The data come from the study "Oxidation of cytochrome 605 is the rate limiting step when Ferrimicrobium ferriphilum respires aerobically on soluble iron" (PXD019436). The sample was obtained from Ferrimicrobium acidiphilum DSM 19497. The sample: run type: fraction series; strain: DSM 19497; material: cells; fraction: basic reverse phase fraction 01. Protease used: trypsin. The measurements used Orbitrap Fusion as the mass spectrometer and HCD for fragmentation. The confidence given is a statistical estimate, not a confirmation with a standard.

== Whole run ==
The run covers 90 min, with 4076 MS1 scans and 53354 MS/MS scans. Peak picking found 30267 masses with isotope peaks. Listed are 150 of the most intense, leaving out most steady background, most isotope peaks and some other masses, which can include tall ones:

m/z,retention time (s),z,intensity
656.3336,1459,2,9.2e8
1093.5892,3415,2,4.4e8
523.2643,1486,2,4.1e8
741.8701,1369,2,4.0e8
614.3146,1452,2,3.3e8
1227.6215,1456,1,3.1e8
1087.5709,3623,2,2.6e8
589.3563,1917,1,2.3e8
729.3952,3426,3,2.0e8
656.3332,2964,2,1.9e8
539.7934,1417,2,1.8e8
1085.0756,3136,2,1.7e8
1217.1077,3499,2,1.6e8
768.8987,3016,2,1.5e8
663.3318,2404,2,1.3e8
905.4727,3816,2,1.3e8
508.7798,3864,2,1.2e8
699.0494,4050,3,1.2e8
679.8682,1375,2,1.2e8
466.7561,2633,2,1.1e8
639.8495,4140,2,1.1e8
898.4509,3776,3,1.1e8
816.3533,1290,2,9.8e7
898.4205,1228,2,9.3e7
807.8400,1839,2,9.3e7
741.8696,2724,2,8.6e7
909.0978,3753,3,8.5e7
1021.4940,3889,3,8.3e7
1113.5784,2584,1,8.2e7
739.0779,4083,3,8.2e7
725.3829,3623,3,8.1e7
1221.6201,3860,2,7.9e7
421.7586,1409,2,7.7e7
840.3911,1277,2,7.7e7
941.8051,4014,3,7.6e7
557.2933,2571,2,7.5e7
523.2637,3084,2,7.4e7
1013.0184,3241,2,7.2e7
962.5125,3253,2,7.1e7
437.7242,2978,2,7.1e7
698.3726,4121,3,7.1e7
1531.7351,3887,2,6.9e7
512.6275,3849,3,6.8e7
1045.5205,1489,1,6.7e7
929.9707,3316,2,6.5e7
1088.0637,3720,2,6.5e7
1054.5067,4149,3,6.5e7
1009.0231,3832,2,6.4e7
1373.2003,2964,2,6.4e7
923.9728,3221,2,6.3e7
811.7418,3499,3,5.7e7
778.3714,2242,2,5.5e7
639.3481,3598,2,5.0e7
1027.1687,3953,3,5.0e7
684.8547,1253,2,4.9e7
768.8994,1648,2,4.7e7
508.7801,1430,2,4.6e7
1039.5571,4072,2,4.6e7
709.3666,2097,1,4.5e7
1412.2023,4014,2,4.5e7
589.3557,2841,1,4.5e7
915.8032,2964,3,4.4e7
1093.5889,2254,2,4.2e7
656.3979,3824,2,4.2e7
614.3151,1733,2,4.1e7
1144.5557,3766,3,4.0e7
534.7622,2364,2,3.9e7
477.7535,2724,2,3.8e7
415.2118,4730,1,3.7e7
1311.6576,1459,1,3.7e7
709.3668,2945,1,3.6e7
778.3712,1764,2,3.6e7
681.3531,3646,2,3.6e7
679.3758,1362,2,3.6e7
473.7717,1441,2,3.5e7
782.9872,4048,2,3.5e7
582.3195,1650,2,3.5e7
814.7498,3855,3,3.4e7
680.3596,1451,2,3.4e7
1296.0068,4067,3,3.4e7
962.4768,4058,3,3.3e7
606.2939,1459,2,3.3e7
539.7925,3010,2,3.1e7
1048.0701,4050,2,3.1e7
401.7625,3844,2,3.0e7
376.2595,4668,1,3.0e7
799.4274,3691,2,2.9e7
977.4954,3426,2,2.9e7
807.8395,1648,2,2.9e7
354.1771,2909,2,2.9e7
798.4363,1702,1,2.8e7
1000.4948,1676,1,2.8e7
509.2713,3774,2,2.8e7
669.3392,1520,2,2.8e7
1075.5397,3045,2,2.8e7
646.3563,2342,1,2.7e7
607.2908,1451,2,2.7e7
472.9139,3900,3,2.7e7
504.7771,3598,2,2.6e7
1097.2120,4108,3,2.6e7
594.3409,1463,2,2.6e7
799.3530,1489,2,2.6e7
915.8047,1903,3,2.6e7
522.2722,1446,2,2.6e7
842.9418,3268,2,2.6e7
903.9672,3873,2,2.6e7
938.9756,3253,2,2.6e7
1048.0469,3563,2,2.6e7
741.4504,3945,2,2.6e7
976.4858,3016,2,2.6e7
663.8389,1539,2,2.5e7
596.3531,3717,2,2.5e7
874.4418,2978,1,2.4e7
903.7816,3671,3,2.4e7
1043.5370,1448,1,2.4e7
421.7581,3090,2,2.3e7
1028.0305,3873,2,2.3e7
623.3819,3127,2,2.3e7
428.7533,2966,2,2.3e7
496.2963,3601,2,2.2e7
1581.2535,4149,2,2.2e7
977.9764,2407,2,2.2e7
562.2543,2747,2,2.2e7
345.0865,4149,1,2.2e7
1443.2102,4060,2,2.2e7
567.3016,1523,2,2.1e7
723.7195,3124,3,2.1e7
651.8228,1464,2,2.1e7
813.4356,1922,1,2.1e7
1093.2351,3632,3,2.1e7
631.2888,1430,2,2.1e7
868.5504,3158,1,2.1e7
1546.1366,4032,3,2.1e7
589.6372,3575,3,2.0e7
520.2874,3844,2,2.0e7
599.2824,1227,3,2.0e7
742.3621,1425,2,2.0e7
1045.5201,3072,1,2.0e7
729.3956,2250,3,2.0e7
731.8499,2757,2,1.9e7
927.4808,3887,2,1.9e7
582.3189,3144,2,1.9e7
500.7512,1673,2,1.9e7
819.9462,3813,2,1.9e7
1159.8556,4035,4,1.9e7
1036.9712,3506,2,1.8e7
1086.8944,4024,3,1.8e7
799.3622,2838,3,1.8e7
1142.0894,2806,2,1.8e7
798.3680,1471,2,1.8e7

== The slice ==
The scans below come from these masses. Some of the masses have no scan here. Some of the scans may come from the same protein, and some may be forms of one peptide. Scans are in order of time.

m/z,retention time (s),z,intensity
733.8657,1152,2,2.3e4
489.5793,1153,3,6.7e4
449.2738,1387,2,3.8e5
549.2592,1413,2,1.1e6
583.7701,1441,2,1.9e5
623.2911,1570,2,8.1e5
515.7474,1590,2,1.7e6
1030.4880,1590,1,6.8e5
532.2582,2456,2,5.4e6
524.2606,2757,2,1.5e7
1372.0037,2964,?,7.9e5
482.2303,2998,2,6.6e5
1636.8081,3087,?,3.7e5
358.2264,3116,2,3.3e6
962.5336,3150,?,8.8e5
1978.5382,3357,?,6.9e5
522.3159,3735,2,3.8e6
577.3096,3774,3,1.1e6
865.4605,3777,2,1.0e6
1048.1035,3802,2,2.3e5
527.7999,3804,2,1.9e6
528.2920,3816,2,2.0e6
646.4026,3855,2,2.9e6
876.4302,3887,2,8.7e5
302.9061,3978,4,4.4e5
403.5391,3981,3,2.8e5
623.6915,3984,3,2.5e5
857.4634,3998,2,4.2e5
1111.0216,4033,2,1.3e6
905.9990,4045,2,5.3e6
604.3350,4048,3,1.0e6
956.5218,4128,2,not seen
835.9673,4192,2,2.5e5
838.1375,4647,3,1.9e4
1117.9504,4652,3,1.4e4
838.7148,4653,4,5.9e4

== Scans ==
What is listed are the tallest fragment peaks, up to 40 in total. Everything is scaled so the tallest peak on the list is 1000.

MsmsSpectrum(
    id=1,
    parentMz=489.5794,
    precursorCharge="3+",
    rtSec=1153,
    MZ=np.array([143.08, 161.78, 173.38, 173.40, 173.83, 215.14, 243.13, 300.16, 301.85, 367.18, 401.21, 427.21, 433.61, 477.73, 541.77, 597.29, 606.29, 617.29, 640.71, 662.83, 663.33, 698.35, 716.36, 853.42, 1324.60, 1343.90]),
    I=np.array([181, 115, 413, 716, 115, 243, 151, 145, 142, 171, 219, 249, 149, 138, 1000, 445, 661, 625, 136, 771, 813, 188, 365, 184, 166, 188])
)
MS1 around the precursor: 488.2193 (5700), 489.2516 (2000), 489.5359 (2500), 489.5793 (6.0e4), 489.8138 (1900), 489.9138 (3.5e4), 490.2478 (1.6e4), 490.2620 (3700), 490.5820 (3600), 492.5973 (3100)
Labelled peaks:
y3+ +PER	401.21
y5+ +SE	617.29
y6+ +V	716.36
y7+ +H	853.42
y7++	427.21
y8++ +T	477.73
y10++ +GA	541.77
y11++ +E	606.29
y12++ +L	662.83
y13++ +A	698.35
b2+ +AA	143.08
y11-H2O++	597.29
internal-LE-CO	215.14
internal-LE	243.13
y12++ 13C	663.33
ID: AALEGATHVSEPER (prob. 99%)
From: Exodeoxyribonuclease III (xthA, A0A0D8FS58)

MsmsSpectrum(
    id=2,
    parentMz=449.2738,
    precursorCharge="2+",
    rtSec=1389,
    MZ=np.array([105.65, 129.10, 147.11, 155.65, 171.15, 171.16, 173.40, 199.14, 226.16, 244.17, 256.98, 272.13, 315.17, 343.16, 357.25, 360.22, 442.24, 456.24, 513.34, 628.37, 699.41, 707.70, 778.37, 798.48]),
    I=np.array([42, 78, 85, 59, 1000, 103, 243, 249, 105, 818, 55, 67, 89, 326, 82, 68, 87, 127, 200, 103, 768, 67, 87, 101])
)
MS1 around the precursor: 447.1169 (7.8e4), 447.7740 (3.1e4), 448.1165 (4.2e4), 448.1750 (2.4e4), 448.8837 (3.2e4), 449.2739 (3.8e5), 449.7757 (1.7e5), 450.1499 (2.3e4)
Labelled peaks:
y1+ +K	147.11
y2+ +P	244.17
y3+ +L	357.25
y1-H2O+	129.10
y2-H2O+	226.16
ID: ALQDILPK (prob. 90%)
From: Chloramphenicol 3-O phosphotransferase (FEAC_23930, A0A0D8FRD1)

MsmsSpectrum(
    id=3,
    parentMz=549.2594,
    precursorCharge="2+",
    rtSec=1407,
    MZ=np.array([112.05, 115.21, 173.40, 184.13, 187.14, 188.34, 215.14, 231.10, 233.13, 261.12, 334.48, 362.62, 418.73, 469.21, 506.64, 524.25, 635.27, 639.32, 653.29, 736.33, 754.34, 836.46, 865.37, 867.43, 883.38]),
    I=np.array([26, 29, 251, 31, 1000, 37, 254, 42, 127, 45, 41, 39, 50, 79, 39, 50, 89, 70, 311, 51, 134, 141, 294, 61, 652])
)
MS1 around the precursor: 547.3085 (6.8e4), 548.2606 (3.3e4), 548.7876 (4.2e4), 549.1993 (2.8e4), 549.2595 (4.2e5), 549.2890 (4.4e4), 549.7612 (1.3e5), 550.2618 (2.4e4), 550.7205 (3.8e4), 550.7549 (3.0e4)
Labelled peaks:
y2+ +PD	231.10
y4+ +HT	469.21
y6+ +GI	639.32
y7+ +D	754.34
y8+ +E	883.38
b2+ +TI	215.14
b8+	867.43
y7-H2O+	736.33
y8-H2O+	865.37
a2+	187.14
ID: TIEDGIHTPD (prob. 99%)
From: Isocitrate dehydrogenase [NADP] (icd1, A0A0D8FWG7)

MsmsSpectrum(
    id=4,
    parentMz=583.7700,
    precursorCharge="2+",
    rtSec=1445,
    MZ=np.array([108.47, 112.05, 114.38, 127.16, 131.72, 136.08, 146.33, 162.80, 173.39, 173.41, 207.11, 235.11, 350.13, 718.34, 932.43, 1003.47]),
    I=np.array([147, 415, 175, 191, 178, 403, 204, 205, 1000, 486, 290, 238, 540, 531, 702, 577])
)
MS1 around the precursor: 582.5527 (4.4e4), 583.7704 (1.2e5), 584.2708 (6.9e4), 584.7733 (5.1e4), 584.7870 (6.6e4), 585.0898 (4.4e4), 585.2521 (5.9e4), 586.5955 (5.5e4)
Labelled peaks:
y6+	718.34
y8+ +DV	932.43
y9+ +A	1003.47
b2+ +YA	235.11
b3+ +D	350.13
a2+	207.11
immonium Y	136.08
ID: YADVQ(deam)EIGDR (prob. 80%); something unlisted (prob. 20%)
From: Cell division protein SepF (sepF, A0A0D8FWK0), if the peptide is right

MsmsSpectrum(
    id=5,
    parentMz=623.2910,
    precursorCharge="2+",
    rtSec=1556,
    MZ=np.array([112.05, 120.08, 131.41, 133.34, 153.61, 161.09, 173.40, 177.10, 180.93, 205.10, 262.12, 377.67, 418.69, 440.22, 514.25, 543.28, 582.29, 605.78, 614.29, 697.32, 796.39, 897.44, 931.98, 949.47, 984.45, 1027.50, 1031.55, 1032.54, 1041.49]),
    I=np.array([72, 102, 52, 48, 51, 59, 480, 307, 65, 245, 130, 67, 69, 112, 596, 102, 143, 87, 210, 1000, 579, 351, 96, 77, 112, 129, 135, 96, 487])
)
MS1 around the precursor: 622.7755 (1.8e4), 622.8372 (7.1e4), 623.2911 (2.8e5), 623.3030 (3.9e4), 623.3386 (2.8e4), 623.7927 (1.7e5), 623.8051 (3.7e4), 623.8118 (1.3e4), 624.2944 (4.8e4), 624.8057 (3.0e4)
Labelled peaks:
y6+	582.29
y7+ +N(deam)	697.32
y8+ +V	796.39
y9+ +T	897.44
y10+ +S	984.45
y11+ +G	1041.49
b2+ +GF	205.10
b3+ +G	262.12
y9-H2O++	440.22
a2+	177.10
p-H2O++	614.29
immonium F	120.08
ID: GFGSTVN(deam)GSFSGK (prob. 99%)
From: Aspartate-proton symporter (yveA2, A0A0D8FWT5)

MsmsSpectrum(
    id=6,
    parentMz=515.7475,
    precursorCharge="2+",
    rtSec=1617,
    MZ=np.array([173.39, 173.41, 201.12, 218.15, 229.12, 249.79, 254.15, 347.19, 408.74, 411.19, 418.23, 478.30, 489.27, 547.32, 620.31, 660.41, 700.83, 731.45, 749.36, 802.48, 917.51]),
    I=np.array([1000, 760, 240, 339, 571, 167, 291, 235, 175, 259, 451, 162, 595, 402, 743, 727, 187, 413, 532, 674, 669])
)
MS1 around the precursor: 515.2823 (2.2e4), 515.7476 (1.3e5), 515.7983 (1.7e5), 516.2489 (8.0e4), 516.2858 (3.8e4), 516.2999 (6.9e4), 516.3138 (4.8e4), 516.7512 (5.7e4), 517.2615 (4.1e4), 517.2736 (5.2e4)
Labelled peaks:
y2+ +AK	218.15
y3+ +E	347.19
y4+ +A	418.23
y5+ +A	489.27
y6+ +M	620.31
y7+ +E	749.36
b4+	411.19
y2-NH3+	201.12
a3+	254.15
ID: (pyro)-QAVEMAAEAK (prob. 99%)
From: Aspartate-proton symporter (yveA2, A0A0D8FWT5)

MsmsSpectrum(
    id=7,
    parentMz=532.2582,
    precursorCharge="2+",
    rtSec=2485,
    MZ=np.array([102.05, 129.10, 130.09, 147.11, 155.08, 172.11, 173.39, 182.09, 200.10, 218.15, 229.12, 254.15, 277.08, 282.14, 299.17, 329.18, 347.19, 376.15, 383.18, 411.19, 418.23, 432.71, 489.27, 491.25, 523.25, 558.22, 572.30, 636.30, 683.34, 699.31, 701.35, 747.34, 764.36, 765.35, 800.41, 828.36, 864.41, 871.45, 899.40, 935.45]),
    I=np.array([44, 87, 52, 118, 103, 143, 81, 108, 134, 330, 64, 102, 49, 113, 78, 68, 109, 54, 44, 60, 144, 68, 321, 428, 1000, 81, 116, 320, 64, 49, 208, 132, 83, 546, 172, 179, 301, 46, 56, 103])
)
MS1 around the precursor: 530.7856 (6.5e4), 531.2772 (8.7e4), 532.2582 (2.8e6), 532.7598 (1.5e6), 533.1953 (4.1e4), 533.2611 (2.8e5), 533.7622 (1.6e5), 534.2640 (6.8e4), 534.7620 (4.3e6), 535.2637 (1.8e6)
Against scan 6, the neutral mass is about 33.02 Da heavier. Recurring here: that scan's y2+, y3+, y4+ and y5+.
Labelled peaks:
y1+ +K	147.11
y2+ +A	218.15
y3+ +E	347.19
y4+ +A	418.23
y5+ +A	489.27
y6+ +M(ox)	636.30
y7+ +E	765.35
y7++	383.18
y8+ +V	864.41
y8++	432.71
y9+ +A	935.45
b2+ +QA	200.10
b3+ +V	299.17
y1-H2O+	129.10
y1-NH3+	130.09
y3-H2O+	329.18
y6-CH4SO+	572.30
y7-CH4SO+	701.35
y7-H2O+	747.34
y8-CH4SO+	800.41
y9-CH4SO+	871.45
b2-H2O+	182.09
b3-NH3+	282.14
b4-NH3+	411.19
b5-NH3+	558.22
b7-H2O+	699.31
b8-H2O+	828.36
b9-H2O+	899.40
a2+	172.11
p-H2O++	523.25
internal-VE	229.12
internal-EM(ox)	277.08
internal-VEM(ox)	376.15
immonium E	102.05
ID: QAVEM(ox)AAEAK (prob. 99%)
From: Aspartate-proton symporter (yveA2, A0A0D8FWT5)

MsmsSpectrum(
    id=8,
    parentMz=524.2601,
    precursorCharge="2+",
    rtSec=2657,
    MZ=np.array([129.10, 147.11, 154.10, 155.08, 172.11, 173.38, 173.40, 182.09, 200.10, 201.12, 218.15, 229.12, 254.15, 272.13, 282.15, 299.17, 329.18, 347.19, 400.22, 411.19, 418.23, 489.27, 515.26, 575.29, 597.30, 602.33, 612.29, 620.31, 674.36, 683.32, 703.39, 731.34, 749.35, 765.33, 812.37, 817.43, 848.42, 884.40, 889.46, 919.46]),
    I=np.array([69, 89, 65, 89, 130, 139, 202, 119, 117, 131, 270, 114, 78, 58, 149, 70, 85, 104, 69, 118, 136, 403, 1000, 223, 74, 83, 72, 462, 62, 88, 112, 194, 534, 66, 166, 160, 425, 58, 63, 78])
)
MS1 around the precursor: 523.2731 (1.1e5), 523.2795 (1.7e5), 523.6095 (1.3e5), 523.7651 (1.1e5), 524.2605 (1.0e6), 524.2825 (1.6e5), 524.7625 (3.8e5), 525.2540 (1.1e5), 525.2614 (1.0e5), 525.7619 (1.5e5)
Against scan 7, this peptide measures about 16.00 Da lighter. The peaks in common include scan 7's b2+, b3+, y1+, y2+, y3+, y4+ and y5+. Moved by the same mass: scan 7's y6+ to 620.31, y7+ to 749.35, y8+ to 848.42, y9+ to 919.46.
Labelled peaks:
y1+ +K	147.11
y2+ +A	218.15
y3+ +E	347.19
y4+ +A	418.23
y5+ +A	489.27
y6+ +M	620.31
y7+ +E	749.35
y8+ +V	848.42
y9+ +A	919.46
b2+ +QA	200.10
b3+ +V	299.17
y1-H2O+	129.10
y2-NH3+	201.12
y3-H2O+	329.18
y4-H2O+	400.22
y7-H2O+	731.34
b2-H2O+	182.09
b3-NH3+	282.15
b4-NH3+	411.19
b6-H2O+	612.29
b7-H2O+	683.32
b8-H2O+	812.37
a2+	172.11
p-H2O++	515.26
internal-VE	229.12
internal-AAE	272.13
ID: QAVEMAAEAK (prob. 99%)
From: Aspartate-proton symporter (yveA2, A0A0D8FWT5)

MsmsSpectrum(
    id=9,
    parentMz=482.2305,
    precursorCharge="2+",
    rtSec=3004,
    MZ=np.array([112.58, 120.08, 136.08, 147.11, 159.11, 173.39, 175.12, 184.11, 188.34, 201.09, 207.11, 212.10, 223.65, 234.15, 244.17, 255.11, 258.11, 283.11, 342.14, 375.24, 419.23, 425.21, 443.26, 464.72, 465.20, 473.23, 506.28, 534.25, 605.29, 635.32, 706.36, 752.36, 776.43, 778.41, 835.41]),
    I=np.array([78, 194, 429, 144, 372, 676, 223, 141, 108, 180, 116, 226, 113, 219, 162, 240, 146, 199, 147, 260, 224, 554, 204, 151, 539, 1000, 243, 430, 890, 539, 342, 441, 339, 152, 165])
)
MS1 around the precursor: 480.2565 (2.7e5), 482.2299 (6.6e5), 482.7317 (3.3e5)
Labelled peaks:
y1+ +R	175.12
y3+ +SL	375.24
y4+ +M	506.28
y5+ +E	635.32
y6+ +A	706.36
y7+ +E	835.41
b2+ +QE	258.11
p-H2O++	473.23
ID: QEAEMSLR (prob. 99%)
From: Putative oxidoreductase YdbC (ydbC1, A0A0D8FVS5)

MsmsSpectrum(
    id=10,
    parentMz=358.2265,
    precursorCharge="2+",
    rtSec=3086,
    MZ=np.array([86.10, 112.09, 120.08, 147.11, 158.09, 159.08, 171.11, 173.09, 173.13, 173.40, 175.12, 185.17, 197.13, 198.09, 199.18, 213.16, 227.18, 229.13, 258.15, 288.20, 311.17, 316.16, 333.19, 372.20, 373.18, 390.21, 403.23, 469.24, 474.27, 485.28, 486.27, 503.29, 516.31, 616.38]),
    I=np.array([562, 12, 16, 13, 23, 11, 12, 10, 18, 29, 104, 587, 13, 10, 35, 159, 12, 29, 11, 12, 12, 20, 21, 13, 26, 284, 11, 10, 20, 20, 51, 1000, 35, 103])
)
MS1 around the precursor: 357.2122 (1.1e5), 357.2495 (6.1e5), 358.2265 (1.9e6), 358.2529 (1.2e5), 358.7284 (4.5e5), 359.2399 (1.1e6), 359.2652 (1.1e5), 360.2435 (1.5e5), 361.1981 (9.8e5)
Labelled peaks:
y1+ +R	175.12
y3+ +SA	333.19
y4+ +G	390.21
y5+ +L	503.29
y6+ +I	616.38
b2+ +VI	213.16
y1-NH3+	158.09
y2-NH3+	229.13
y3-NH3+	316.16
y4-H2O+	372.20
y4-NH3+	373.18
y5-H2O+	485.28
y5-NH3+	486.27
a2+	185.17
internal-SA	159.08
internal-LG	171.11
internal-IL-CO	199.18
internal-IL	227.18
internal-LGS	258.15
immonium L/I	86.10
immonium R-NH3	112.09
ID: VILGSAR (prob. 99%)
From: Aspartate-proton symporter (yveA2, A0A0D8FWT5)

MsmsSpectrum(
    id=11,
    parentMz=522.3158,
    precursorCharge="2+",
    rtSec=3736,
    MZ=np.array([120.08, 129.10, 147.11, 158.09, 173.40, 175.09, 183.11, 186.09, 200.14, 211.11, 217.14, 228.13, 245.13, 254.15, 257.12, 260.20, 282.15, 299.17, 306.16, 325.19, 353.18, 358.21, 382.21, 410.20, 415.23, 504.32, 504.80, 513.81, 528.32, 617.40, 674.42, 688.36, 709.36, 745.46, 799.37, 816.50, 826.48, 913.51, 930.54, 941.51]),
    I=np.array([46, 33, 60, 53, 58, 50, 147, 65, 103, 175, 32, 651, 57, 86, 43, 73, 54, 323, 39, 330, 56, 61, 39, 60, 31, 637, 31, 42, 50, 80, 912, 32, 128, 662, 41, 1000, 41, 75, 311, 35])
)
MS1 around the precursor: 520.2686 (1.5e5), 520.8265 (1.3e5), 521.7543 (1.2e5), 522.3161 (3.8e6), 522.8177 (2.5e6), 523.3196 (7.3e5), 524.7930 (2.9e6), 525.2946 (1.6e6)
Labelled peaks:
y1+ +K	147.11
y2+ +I	260.20
y4+ +PF	504.32
y5+ +L	617.40
y6+ +G	674.42
y7+ +A	745.46
y8+ +A	816.50
y9+ +N	930.54
b2+ +LN	228.13
b3+ +A	299.17
y1-H2O+	129.10
y9-NH3+	913.51
b2-NH3+	211.11
b3-NH3+	282.15
b4-NH3+	353.18
b5-NH3+	410.20
a2+	200.14
internal-NA-CO	158.09
internal-NA	186.09
internal-PF-CO	217.14
internal-PF	245.13
internal-NAA	257.12
internal-LPF	358.21
internal-GLPF	415.23
immonium F	120.08
ID: LNAAGLPFIK (prob. 99%)
From: Isocitrate dehydrogenase [NADP] (icd1, A0A0D8FWG7)

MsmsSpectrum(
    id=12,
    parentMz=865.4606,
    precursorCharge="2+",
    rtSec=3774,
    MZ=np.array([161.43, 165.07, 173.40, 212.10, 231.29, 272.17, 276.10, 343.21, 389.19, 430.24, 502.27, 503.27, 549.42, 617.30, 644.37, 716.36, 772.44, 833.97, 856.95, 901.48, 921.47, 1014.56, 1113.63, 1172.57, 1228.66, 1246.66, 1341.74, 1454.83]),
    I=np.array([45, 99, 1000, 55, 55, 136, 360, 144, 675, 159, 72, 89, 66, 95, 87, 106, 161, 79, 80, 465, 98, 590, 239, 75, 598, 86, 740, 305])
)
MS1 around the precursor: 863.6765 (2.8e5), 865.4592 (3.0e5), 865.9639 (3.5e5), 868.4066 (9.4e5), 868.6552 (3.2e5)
Labelled peaks:
y2+ +PR	272.17
y3+ +A	343.21
y4+ +S	430.24
y6+ +TI	644.37
y7+ +Q	772.44
y8+ +E	901.48
y9+ +I	1014.56
y10+ +V	1113.63
y11+ +D	1228.66
y12+ +I	1341.74
y13+ +I	1454.83
b2+ +M(ox)Q	276.10
b3+ +I	389.19
b4+ +I	502.27
b5+ +D	617.30
b6+ +V	716.36
b2-CH4SO+	212.10
p-NH3++	856.95
ID: M(ox)QIIDVIEQTISAPR (prob. 99%)
From: Polyribonucleotide nucleotidyltransferase (pnp, A0A0D8FYI0)

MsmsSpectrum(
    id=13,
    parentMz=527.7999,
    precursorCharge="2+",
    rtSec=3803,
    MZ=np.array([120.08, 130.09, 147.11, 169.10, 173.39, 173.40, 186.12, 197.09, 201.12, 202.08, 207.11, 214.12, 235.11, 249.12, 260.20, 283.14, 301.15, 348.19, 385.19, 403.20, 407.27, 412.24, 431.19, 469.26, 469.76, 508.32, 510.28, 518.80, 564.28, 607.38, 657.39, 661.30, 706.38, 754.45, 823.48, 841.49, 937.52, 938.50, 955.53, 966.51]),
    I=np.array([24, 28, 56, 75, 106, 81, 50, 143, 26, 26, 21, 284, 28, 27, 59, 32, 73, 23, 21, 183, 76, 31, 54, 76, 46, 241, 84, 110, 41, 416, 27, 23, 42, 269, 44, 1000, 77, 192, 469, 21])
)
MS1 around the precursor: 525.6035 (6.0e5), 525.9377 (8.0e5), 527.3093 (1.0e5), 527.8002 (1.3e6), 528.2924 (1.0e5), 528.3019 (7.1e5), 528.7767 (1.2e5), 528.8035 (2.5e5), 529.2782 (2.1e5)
Labelled peaks:
y1+ +K	147.11
y2+ +L	260.20
y3+ +F	407.27
y4+ +T	508.32
y5+ +V	607.38
y6+ +F	754.45
y7+ +S	841.49
y8+ +N	955.53
b2+ +VN	214.12
b3+ +S	301.15
y1-NH3+	130.09
y7-H2O+	823.48
y7-H2O++	412.24
y8-H2O+	937.52
y8-NH3+	938.50
y8-H2O++	469.26
y8-NH3++	469.76
b2-NH3+	197.09
b3-H2O+	283.14
b4-NH3+	431.19
a2+	186.12
p-H2O++	518.80
internal-VT	201.12
internal-NS	202.08
internal-SF-CO	207.11
internal-SF	235.11
internal-TF	249.12
internal-FVT	348.19
immonium F	120.08
ID: VNSFVTFLK (prob. 99%)
From: Aspartate-proton symporter (yveA2, A0A0D8FWT5)

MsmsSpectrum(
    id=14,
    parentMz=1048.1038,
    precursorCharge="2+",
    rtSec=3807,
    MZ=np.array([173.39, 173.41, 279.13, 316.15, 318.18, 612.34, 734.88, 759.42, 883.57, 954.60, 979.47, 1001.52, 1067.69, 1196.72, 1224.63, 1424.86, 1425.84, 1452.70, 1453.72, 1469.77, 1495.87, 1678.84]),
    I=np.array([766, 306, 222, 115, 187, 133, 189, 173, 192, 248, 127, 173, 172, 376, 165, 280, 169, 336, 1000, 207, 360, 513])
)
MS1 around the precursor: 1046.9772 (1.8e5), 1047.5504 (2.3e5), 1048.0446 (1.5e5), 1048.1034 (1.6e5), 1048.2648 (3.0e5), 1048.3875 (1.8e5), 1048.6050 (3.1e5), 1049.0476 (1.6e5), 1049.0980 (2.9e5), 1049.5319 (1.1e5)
Labelled peaks:
y9+	883.57
y10+ +A	954.60
y11+ +I	1067.69
y12+ +E	1196.72
y14+ +DI	1424.86
y15+ +A	1495.87
ID: TTVGQLADIEIASPAVIVIGK (prob. 90%)
From: uroporphyrinogen-III C-methyltransferase (nasF, A0A0D8FYQ2)

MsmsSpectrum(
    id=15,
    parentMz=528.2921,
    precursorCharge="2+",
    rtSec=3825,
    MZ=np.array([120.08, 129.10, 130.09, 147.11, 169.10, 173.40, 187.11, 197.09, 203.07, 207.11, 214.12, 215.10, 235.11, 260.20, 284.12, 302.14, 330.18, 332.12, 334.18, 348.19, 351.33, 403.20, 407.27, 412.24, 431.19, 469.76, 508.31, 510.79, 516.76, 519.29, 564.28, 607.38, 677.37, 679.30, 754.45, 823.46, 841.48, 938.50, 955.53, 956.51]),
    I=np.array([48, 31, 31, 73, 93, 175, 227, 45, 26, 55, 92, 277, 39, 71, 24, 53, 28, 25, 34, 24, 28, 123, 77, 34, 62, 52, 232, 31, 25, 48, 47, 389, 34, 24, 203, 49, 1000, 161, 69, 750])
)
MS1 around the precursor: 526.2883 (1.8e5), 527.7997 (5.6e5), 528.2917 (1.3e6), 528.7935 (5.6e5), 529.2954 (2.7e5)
Compared with scan 13, this peptide measures about 0.98 Da heavier. Shared peaks include scan 13's y1+, y2+, y3+, y4+, y5+, y6+ and y7+. Moved by the same mass: that scan's b2+ to 215.10, b3+ to 302.14, y8+ to 956.51.
Labelled peaks:
y1+ +K	147.11
y2+ +L	260.20
y3+ +F	407.27
y4+ +T	508.31
y5+ +V	607.38
y6+ +F	754.45
y7+ +S	841.48
y8+ +N(deam)	956.51
b2+ +VN(deam)	215.10
b3+ +S	302.14
y1-H2O+	129.10
y1-NH3+	130.09
y7-H2O++	412.24
y8-H2O+	938.50
y8-H2O++	469.76
b2-H2O+	197.09
b3-H2O+	284.12
b4-H2O+	431.19
a2+	187.11
p-H2O++	519.29
internal-N(deam)S	203.07
internal-SF-CO	207.11
internal-SF	235.11
internal-FVT-H2O	330.18
internal-SFV	334.18
internal-FVT	348.19
immonium F	120.08
ID: VN(deam)SFVTFLK (prob. 95%)
From: Aspartate-proton symporter (yveA2, A0A0D8FWT5)

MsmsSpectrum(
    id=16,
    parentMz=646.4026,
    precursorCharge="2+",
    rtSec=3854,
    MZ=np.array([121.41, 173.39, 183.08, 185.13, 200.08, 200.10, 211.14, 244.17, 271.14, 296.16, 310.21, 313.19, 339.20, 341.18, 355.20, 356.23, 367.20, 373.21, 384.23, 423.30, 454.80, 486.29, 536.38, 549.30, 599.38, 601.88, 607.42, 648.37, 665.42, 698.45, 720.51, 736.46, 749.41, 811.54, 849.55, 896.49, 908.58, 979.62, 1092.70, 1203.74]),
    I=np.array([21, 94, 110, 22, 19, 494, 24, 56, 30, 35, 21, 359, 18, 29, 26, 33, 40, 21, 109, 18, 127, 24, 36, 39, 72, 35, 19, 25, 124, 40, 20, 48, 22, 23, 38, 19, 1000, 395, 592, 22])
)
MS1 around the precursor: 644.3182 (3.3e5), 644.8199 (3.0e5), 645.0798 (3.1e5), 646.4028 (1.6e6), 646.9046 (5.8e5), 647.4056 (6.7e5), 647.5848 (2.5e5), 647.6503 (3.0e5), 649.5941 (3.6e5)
Labelled peaks:
y2+ +PK	244.17
y3+ +E	373.21
y4+ +L	486.29
y5+ +L	599.38
y6+ +V	698.45
y8+ +PL	908.58
y8++	454.80
y9+ +A	979.62
y10+ +L	1092.70
b2+ +AQ	200.10
b3+ +L	313.19
b4+ +A	384.23
y3-H2O+	355.20
y11-NH3+	1203.74
y11-H2O++	601.88
b2-NH3+	183.08
b3-NH3+	296.16
b4-NH3+	367.20
a4+	356.23
internal-LA	185.13
internal-PL	211.14
internal-PLV	310.21
internal-PLVL	423.30
internal-PLVLL	536.38
internal-PLVLLE	665.42
ID: AQLAPLVLLEPK (prob. 99%)
From: LOG family protein ORF6 in fasciation locus (fas6, A0A0D8FYU0)

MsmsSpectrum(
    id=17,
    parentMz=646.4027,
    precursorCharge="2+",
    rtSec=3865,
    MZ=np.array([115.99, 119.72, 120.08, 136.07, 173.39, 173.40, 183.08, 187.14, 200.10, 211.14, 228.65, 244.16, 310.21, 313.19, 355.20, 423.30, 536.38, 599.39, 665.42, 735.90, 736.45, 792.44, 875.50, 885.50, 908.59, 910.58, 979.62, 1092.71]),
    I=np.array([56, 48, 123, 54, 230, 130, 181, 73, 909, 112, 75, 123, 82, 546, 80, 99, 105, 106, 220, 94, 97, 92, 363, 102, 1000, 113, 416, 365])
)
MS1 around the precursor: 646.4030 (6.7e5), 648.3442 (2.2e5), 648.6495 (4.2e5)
The same precursor as scan 16 and at about the same time. Shared peaks include that scan's b2+, b3+, y2+, y8+, y9+ and y10+.
Labelled peaks:
y2+ +PK	244.16
y8+	908.59
y9+ +A	979.62
y10+ +L	1092.71
b2+ +AQ	200.10
b3+ +L	313.19
y3-H2O+	355.20
b2-NH3+	183.08
internal-PL	211.14
internal-PLV	310.21
internal-PLVL	423.30
internal-PLVLL	536.38
internal-PLVLLE	665.42
ID: AQLAPLVLLEPK (prob. 90%)
From: LOG family protein ORF6 in fasciation locus (fas6, A0A0D8FYU0)

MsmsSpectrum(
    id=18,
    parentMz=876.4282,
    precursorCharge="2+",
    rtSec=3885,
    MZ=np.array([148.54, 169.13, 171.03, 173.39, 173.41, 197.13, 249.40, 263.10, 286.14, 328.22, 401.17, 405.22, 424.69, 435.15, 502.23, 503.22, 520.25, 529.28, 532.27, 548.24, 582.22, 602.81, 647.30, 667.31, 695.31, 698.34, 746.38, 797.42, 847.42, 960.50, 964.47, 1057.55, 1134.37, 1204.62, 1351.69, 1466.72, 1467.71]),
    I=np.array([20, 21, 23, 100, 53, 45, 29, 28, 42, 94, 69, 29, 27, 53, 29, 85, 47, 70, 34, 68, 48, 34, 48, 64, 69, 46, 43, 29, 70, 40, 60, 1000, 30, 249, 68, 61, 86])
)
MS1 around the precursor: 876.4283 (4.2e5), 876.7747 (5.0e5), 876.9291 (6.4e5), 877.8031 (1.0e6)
Labelled peaks:
y4+	532.27
y5+ +D	647.30
y6+ +V	746.38
y7+ +T	847.42
y8+ +L	960.50
y9+ +P	1057.55
y9++	529.28
y10+ +F	1204.62
y10++	602.81
y11+ +F	1351.69
y12+ +D	1466.72
b3+ +DGI	286.14
b4+ +D	401.17
b5+ +F	548.24
b6+ +F	695.31
a6+	667.31
internal-DF	263.10
y12+ 13C	1467.71
ID: DGIDFFPLTVDVEER (prob. 99%)
From: Polyribonucleotide nucleotidyltransferase (pnp, A0A0D8FYI0)

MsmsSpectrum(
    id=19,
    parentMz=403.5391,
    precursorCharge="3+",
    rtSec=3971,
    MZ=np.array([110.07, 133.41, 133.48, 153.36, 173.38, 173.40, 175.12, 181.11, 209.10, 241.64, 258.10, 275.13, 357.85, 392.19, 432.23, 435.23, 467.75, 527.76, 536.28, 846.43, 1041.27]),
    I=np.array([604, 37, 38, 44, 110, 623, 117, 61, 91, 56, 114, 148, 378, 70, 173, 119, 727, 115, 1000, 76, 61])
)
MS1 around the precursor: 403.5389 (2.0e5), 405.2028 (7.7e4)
Labelled peaks:
y1+ +R	175.12
y3+ +PY	435.23
y7++	432.23
y8++ +A	467.75
y9++ +H	536.28
y9+++	357.85
b2+ +HH	275.13
y7-NH3+	846.43
y9-NH3++	527.76
internal-HA-CO	181.11
internal-HA	209.10
immonium H	110.07
ID: HHASANRPYR (prob. 99%)
From: Aspartate-proton symporter (yveA2, A0A0D8FWT5)

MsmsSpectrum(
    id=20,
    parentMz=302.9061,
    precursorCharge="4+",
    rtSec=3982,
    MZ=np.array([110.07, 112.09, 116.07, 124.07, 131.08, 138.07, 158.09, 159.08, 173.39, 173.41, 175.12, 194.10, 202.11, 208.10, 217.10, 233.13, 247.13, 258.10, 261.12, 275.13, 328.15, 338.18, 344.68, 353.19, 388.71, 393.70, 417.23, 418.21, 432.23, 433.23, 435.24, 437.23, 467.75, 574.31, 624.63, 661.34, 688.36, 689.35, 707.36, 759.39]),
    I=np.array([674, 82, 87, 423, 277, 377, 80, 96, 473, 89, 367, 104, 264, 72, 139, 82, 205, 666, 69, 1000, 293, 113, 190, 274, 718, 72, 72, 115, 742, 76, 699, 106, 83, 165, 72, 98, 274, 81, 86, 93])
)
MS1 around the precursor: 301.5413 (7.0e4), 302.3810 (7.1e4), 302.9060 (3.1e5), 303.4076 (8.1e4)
The same neutral mass as scan 19, at another charge and at about the same time. The peaks in common include that scan's b2+, y1+, y3+, y7++ and y8++.
Labelled peaks:
y1+ +R	175.12
y2+ +Y	338.18
y3+ +P	435.24
y5++ +NR	353.19
y6++ +A	388.71
y7++ +S	432.23
y8++ +A	467.75
b2+ +HH	275.13
b2++	138.07
b4++ +AS	217.10
y1-NH3+	158.09
y3-H2O+	417.23
y3-NH3+	418.21
y4-NH3+	574.31
y5-NH3+	688.36
y5-NH3++	344.68
y6-NH3+	759.39
b3-H2O+	328.15
b4-H2O++	208.10
a2+	247.13
internal-AS-CO	131.08
internal-AS	159.08
internal-PY-CO	233.13
internal-PY	261.12
immonium H	110.07
immonium R-NH3	112.09
ID: HHASANRPYR (prob. 99%)
From: Aspartate-proton symporter (yveA2, A0A0D8FWT5)

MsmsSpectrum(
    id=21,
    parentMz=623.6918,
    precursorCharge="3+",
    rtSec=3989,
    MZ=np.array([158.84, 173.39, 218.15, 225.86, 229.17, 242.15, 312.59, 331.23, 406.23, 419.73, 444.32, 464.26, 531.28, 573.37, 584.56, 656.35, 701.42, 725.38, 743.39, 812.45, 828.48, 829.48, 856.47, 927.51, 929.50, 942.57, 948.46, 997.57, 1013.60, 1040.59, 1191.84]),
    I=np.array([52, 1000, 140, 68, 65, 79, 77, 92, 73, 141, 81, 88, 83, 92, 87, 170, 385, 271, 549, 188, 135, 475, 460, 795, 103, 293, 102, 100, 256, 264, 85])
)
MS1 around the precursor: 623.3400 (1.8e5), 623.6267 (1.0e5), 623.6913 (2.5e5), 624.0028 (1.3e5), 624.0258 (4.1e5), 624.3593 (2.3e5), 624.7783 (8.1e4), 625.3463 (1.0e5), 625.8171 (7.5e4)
Labelled peaks:
y2+ +AK	218.15
y3+ +I	331.23
y4+ +L	444.32
y5+ +E	573.37
y6+ +Q	701.42
y7+ +Q	829.48
y8+ +L	942.57
y9+ +A	1013.60
b5+	656.35
b6+ +S	743.39
b7+ +I	856.47
b8+ +A	927.51
b8++	464.26
b9+ +L	1040.59
y7-NH3+	812.45
y7-H2O++	406.23
b6-H2O+	725.38
b7-H2O++	419.73
internal-LQ	242.15
ID: RWIAESIALQQELIAK (prob. 99%)
From: Polyribonucleotide nucleotidyltransferase (pnp, A0A0D8FYI0)

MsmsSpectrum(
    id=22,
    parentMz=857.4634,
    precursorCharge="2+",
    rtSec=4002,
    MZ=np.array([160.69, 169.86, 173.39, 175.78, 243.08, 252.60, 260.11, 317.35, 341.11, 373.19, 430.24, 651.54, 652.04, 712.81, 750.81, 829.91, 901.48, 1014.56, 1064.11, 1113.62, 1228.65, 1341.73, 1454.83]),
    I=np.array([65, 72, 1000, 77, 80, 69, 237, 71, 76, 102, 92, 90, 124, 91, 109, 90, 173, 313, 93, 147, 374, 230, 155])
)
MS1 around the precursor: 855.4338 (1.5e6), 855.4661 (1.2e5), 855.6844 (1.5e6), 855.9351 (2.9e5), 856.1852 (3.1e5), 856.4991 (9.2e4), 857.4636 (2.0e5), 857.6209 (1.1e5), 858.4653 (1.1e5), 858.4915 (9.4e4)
Against scan 12, this peptide measures about 15.99 Da lighter. Recurring here: scan 12's y4+, y8+, y9+, y10+, y11+, y12+ and y13+. Moved by the same mass: scan 12's b2+ to 260.11, b3+ to 373.19.
Labelled peaks:
y4+	430.24
y8+	901.48
y9+ +I	1014.56
y10+ +V	1113.62
y11+ +D	1228.65
y12+ +I	1341.73
y13+ +I	1454.83
b2+ +MQ	260.11
b3+ +I	373.19
b2-NH3+	243.08
ID: MQIIDVIEQTISAPR (prob. 99%)
From: Polyribonucleotide nucleotidyltransferase (pnp, A0A0D8FYI0)

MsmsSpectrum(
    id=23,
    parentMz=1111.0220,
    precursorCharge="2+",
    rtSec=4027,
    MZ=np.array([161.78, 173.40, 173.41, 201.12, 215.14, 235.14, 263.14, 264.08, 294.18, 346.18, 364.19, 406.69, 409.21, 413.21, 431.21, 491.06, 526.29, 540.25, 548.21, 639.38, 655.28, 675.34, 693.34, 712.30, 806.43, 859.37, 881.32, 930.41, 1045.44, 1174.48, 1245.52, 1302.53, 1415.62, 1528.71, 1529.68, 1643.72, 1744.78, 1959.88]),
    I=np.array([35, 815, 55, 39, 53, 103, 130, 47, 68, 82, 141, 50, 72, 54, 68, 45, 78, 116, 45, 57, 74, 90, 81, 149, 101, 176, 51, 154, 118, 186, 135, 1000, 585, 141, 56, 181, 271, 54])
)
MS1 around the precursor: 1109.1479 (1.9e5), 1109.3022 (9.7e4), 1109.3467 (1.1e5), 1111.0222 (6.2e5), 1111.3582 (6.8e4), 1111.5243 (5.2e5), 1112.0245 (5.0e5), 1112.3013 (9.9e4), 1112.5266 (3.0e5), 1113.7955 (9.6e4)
Labelled peaks:
y2+ +FK	294.18
y3+ +D	409.21
y4+ +M	540.25
y5+ +D	655.28
y6+ +G	712.30
y7+ +F	859.37
y8+ +A	930.41
y9+ +D	1045.44
y10+ +E	1174.48
y11+ +A	1245.52
y12+ +G	1302.53
y13+ +L	1415.62
y14+ +I	1528.71
y15+ +D	1643.72
y16+ +T	1744.78
b2+ +YV	263.14
b3+ +T	364.19
b6+ +LTD	693.34
b7+ +I	806.43
b3-H2O+	346.18
b6-H2O+	675.34
a2+	235.14
internal-VT	201.12
internal-TL	215.14
internal-TLTD	431.21
ID: YVTLTDILGAEDAFGDMDFK (prob. 99%)
From: Polyribonucleotide nucleotidyltransferase (pnp, A0A0D8FYI0)

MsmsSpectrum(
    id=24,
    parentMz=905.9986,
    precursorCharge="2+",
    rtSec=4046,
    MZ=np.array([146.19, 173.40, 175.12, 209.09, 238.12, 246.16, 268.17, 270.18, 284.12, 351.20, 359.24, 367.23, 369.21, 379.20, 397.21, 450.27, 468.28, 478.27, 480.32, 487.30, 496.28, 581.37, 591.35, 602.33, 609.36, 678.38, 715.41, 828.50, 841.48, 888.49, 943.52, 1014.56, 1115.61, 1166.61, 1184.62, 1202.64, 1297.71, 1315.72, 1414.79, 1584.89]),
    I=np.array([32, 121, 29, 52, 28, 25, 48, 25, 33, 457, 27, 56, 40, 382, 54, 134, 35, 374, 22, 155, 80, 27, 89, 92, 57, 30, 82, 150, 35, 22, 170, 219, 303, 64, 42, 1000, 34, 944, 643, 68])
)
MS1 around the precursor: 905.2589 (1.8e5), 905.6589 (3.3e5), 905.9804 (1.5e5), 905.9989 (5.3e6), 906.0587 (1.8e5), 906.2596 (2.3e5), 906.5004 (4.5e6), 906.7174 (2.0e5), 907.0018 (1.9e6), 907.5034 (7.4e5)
Labelled peaks:
y1+ +R	175.12
y2+ +A	246.16
y3+ +L	359.24
y4+ +Q	487.30
y5+ +D	602.33
y6+ +I	715.41
y7+ +L	828.50
y8+ +D	943.52
y9+ +A	1014.56
y10+ +T	1115.61
y11+ +S	1202.64
y12+ +L	1315.72
y13+ +V	1414.79
y15+ +GI	1584.89
y16++ +P	841.48
b3+ +EPG	284.12
b4+ +I	397.21
b5+ +V	496.28
b6+ +L	609.36
y11-H2O+	1184.62
y12-H2O+	1297.71
b2-H2O+	209.09
b4-H2O+	379.20
b5-H2O+	478.27
b6-H2O+	591.35
b7-H2O+	678.38
a4+	369.21
a5+	468.28
a6+	581.37
internal-PGI	268.17
internal-GIV	270.18
internal-PGIV	367.23
internal-PGIVL	480.32
ID: EPGIVLSTADLIDQLAR (prob. 99%)
From: Isocitrate dehydrogenase [NADP] (icd1, A0A0D8FWG7)

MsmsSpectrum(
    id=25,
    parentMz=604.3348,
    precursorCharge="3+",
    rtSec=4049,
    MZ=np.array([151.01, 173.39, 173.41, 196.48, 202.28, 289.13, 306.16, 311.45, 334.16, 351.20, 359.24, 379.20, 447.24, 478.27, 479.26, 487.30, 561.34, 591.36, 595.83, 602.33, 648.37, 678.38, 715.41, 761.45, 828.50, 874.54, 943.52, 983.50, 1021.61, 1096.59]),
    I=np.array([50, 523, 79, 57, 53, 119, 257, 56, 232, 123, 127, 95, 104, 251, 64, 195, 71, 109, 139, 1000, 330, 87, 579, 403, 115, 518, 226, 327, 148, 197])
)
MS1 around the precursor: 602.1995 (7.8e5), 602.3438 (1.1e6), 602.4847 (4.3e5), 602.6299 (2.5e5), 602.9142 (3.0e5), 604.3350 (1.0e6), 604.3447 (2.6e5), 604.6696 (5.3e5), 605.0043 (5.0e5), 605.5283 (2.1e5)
The same neutral mass as scan 24, in a different charge state and at about the same time. The peaks in common include scan 24's y3+, y4+, y5+, y6+, y7+ and y8+.
Labelled peaks:
y3+ +LAR	359.24
y4+ +Q	487.30
y5+ +D	602.33
y6+ +I	715.41
y7+ +L	828.50
y8+ +D	943.52
b10+	983.50
b11+ +L	1096.59
b4-H2O+	379.20
b5-H2O+	478.27
b6-H2O+	591.36
b7-H2O+	678.38
ID: EPGIVLSTADLIDQLAR (prob. 90%)
From: Isocitrate dehydrogenase [NADP] (icd1, A0A0D8FWG7)

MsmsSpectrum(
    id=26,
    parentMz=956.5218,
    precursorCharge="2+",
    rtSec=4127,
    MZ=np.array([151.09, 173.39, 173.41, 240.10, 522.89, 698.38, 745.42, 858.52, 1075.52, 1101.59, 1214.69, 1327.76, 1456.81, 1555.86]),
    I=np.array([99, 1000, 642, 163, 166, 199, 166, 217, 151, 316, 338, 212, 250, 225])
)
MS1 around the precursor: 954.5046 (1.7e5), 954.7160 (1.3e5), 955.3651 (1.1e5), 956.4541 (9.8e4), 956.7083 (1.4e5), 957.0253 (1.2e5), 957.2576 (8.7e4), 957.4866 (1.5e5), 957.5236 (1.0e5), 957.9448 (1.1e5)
Labelled peaks:
y7+	745.42
y8+ +L	858.52
y10+ +NE	1101.59
y11+ +L	1214.69
y12+ +L	1327.76
y13+ +E	1456.81
y14+ +V	1555.86
b6+	698.38
b2-H2O+	240.10
ID: EQVVELLNELSVALEAR (prob. 90%)
From: Nucleotidyl transferase AbiEii toxin, Type IV TA system (FEAC_07680, A0A0D8FWN1)

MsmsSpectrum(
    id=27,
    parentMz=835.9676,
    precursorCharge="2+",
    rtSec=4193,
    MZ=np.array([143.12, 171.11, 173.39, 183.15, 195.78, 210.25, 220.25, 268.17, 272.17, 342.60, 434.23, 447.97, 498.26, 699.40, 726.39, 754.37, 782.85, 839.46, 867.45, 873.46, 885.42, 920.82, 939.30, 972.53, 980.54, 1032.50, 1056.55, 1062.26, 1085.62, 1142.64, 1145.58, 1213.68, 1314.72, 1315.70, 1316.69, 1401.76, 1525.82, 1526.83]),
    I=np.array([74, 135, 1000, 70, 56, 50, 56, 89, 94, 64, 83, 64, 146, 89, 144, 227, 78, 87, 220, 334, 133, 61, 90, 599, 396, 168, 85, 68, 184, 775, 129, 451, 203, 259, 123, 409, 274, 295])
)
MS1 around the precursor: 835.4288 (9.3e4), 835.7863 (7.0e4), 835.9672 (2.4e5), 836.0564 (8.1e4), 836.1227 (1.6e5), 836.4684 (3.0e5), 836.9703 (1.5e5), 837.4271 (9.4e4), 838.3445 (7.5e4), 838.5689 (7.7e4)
Labelled peaks:
y6+	726.39
y7+ +F	873.46
y8+ +V	972.53
y9+ +I	1085.62
y10+ +G	1142.64
y11+ +A	1213.68
y12+ +T	1314.72
y13+ +S	1401.76
b2+ +VA	171.11
b8+	699.40
a2+	143.12
ID: VAVSTAGIVFSFLGFR (prob. 99%)
From: Aspartate-proton symporter (yveA2, A0A0D8FWT5)

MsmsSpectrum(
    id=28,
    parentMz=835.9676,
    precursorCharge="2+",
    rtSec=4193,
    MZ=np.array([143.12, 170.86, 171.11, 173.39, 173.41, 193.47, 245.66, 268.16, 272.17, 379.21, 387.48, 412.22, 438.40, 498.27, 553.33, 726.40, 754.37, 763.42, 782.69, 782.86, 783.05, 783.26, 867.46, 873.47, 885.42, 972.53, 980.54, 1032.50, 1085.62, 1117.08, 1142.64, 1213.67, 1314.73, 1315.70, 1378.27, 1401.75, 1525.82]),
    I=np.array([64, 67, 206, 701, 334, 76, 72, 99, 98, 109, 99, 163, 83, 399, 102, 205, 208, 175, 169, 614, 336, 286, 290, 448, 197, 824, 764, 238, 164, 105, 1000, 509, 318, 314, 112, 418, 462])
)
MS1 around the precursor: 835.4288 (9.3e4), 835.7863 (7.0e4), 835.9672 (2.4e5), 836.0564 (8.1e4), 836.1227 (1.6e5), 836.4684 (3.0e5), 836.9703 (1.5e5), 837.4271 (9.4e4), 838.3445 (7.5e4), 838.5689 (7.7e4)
The same precursor as scan 27 and at about the same time. Recurring here: scan 27's y6+, y7+, y8+, y9+, y10+, y11+, y12+ and y13+.
Labelled peaks:
y3+ +GFR	379.21
y6+ +SFL	726.40
y7+ +F	873.47
y8+ +V	972.53
y9+ +I	1085.62
y10+ +G	1142.64
y11+ +A	1213.67
y12+ +T	1314.73
y13+ +S	1401.75
b2+ +VA	171.11
a2+	143.12
ID: VAVSTAGIVFSFLGFR (prob. 99%)
From: Aspartate-proton symporter (yveA2, A0A0D8FWT5)

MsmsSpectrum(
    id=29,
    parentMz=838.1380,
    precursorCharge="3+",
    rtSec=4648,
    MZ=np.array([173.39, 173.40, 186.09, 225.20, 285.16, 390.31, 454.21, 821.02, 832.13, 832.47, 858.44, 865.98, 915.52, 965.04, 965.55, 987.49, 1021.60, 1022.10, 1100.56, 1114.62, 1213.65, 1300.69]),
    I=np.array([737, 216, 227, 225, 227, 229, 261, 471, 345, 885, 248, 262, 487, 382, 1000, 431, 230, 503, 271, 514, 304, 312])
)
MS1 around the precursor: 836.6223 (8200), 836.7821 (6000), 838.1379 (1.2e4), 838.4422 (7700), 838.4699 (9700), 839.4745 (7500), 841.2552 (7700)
Labelled peaks:
y7+	858.44
y8+ +E	987.49
y9+ +L	1100.56
y10+ +L	1213.65
y11+ +S	1300.69
y15++	865.98
y16++ +V	915.52
y17++ +V	965.04
y18++ +L	1021.60
y19++ +W	1114.62
b2+ +QG	186.09
b3+ +V	285.16
b4-NH3+	454.21
p-H2O+++	832.13
p-NH3+++	832.47
y18++ 13C	1022.10
ID: QGVWLVVFIAVSLLETYFGSKR (prob. 99%)
From: Aspartate-proton symporter (yveA2, A0A0D8FWT5)

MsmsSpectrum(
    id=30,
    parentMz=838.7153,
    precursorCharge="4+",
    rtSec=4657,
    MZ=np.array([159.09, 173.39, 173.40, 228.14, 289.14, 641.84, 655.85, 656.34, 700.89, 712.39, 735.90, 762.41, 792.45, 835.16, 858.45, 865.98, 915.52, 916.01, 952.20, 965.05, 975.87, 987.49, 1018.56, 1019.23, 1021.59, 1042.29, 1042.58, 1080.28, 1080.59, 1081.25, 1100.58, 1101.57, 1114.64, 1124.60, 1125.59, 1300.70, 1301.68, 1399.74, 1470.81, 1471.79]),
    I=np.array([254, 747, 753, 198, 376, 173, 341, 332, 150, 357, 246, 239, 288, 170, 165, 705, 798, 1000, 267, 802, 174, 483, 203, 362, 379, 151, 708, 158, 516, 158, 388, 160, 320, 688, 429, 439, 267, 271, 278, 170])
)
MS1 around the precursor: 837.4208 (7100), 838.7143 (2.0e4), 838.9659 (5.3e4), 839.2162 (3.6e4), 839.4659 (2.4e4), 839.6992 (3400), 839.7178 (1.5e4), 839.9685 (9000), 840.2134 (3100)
Against scan 29, this peptide measures about 839.44 Da heavier. Shared peaks include scan 29's y8+, y9+, y11+, y15++, y16++, y17++, y18++ and y19++. Shifted by that mass: scan 29's b3+ to 1124.60 (b10+ here).
Labelled peaks:
y7+	858.45
y8+ +E	987.49
y9+ +L	1100.58
y11+ +SL	1300.70
y12+ +V	1399.74
y13+ +A	1470.81
y13++	735.90
y14++ +I	792.45
y15++ +F	865.98
y16++ +V	915.52
y17++ +V	965.05
y18++ +L	1021.59
y19++ +W	1114.64
y24+++	952.20
y25+++ +A	975.87
y26+++ +Q	1018.56
y28+++ +NA	1080.28
b2+ +IN	228.14
b10+	1124.60
b11++ +W	655.85
b12++ +L	712.39
y11-H2O++	641.84
immonium W	159.09
y16++ 13C	916.01
ID: INAQAWRQGVWLVVFIAVSLLETYFGSKR (prob. 99%)
From: Aspartate-proton symporter (yveA2, A0A0D8FWT5)

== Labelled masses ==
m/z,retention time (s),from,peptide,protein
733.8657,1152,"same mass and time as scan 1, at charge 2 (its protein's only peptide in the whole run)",AALEGATHVSEPER,xthA (rests on one peptide)
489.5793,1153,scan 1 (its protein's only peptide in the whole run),AALEGATHVSEPER,xthA (rests on one peptide)
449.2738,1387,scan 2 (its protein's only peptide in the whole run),ALQDILPK,Chloramphenicol 3-O phosphotransferase (A0A0D8FRD1) (rests on one peptide)
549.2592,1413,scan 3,TIEDGIHTPD,icd1
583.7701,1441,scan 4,YADVQ(deam)EIGDR (uncertain),"sepF, if the peptide is right"
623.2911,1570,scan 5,GFGSTVN(deam)GSFSGK,yveA2
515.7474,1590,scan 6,(pyro)-QAVEMAAEAK,yveA2
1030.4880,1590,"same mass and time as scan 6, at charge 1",(pyro)-QAVEMAAEAK,yveA2
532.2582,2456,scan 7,QAVEM(ox)AAEAK,yveA2
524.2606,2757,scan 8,QAVEMAAEAK,yveA2
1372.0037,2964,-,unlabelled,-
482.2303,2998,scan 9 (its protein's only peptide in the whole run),QEAEMSLR,ydbC1 (rests on one peptide)
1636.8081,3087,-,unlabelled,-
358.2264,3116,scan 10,VILGSAR,yveA2
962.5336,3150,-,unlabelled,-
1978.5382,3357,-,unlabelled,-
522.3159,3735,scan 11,LNAAGLPFIK,icd1
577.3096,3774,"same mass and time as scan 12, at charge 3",M(ox)QIIDVIEQTISAPR,pnp
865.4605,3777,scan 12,M(ox)QIIDVIEQTISAPR,pnp
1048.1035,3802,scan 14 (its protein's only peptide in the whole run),TTVGQLADIEIASPAVIVIGK,nasF (rests on one peptide)
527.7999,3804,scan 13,VNSFVTFLK,yveA2
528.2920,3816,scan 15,VN(deam)SFVTFLK,yveA2
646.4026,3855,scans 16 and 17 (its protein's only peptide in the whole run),AQLAPLVLLEPK,fas6 (rests on one peptide)
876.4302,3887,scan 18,DGIDFFPLTVDVEER,pnp
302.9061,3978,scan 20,HHASANRPYR,yveA2
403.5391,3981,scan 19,HHASANRPYR,yveA2
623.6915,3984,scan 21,RWIAESIALQQELIAK,pnp
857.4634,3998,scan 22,MQIIDVIEQTISAPR,pnp
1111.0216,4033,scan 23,YVTLTDILGAEDAFGDMDFK,pnp
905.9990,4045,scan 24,EPGIVLSTADLIDQLAR,icd1
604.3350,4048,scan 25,EPGIVLSTADLIDQLAR,icd1
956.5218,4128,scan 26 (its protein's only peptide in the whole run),EQVVELLNELSVALEAR,"Nucleotidyl transferase AbiEii toxin, Type IV TA system (A0A0D8FWN1) (rests on one peptide)"
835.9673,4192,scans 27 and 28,VAVSTAGIVFSFLGFR,yveA2
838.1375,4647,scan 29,QGVWLVVFIAVSLLETYFGSKR,yveA2
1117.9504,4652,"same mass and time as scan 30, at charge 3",INAQAWRQGVWLVVFIAVSLLETYFGSKR,yveA2
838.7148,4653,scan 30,INAQAWRQGVWLVVFIAVSLLETYFGSKR,yveA2

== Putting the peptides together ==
- Scans 3, 11, 24 and 25: 3 peptides of Isocitrate dehydrogenase [NADP] (icd1, A0A0D8FWG7). These scans cover residues 310-319 and 438-464 of its 483 residues.
- Scans 5, 6, 7, 8, 10, 13, 15, 19, 20, 27, 28, 29 and 30: 8 peptides of Aspartate-proton symporter (yveA2, A0A0D8FWT5). These scans cover residues 124-136, 165-173, 212-237, 325-331, 398-407 and 461-489 of its 548 residues.
- Scans 12, 18, 21, 22 and 23: 4 peptides of Polyribonucleotide nucleotidyltransferase (pnp, A0A0D8FYI0). These scans cover residues 53-67, 230-245, 496-515 and 552-566 of its 768 residues.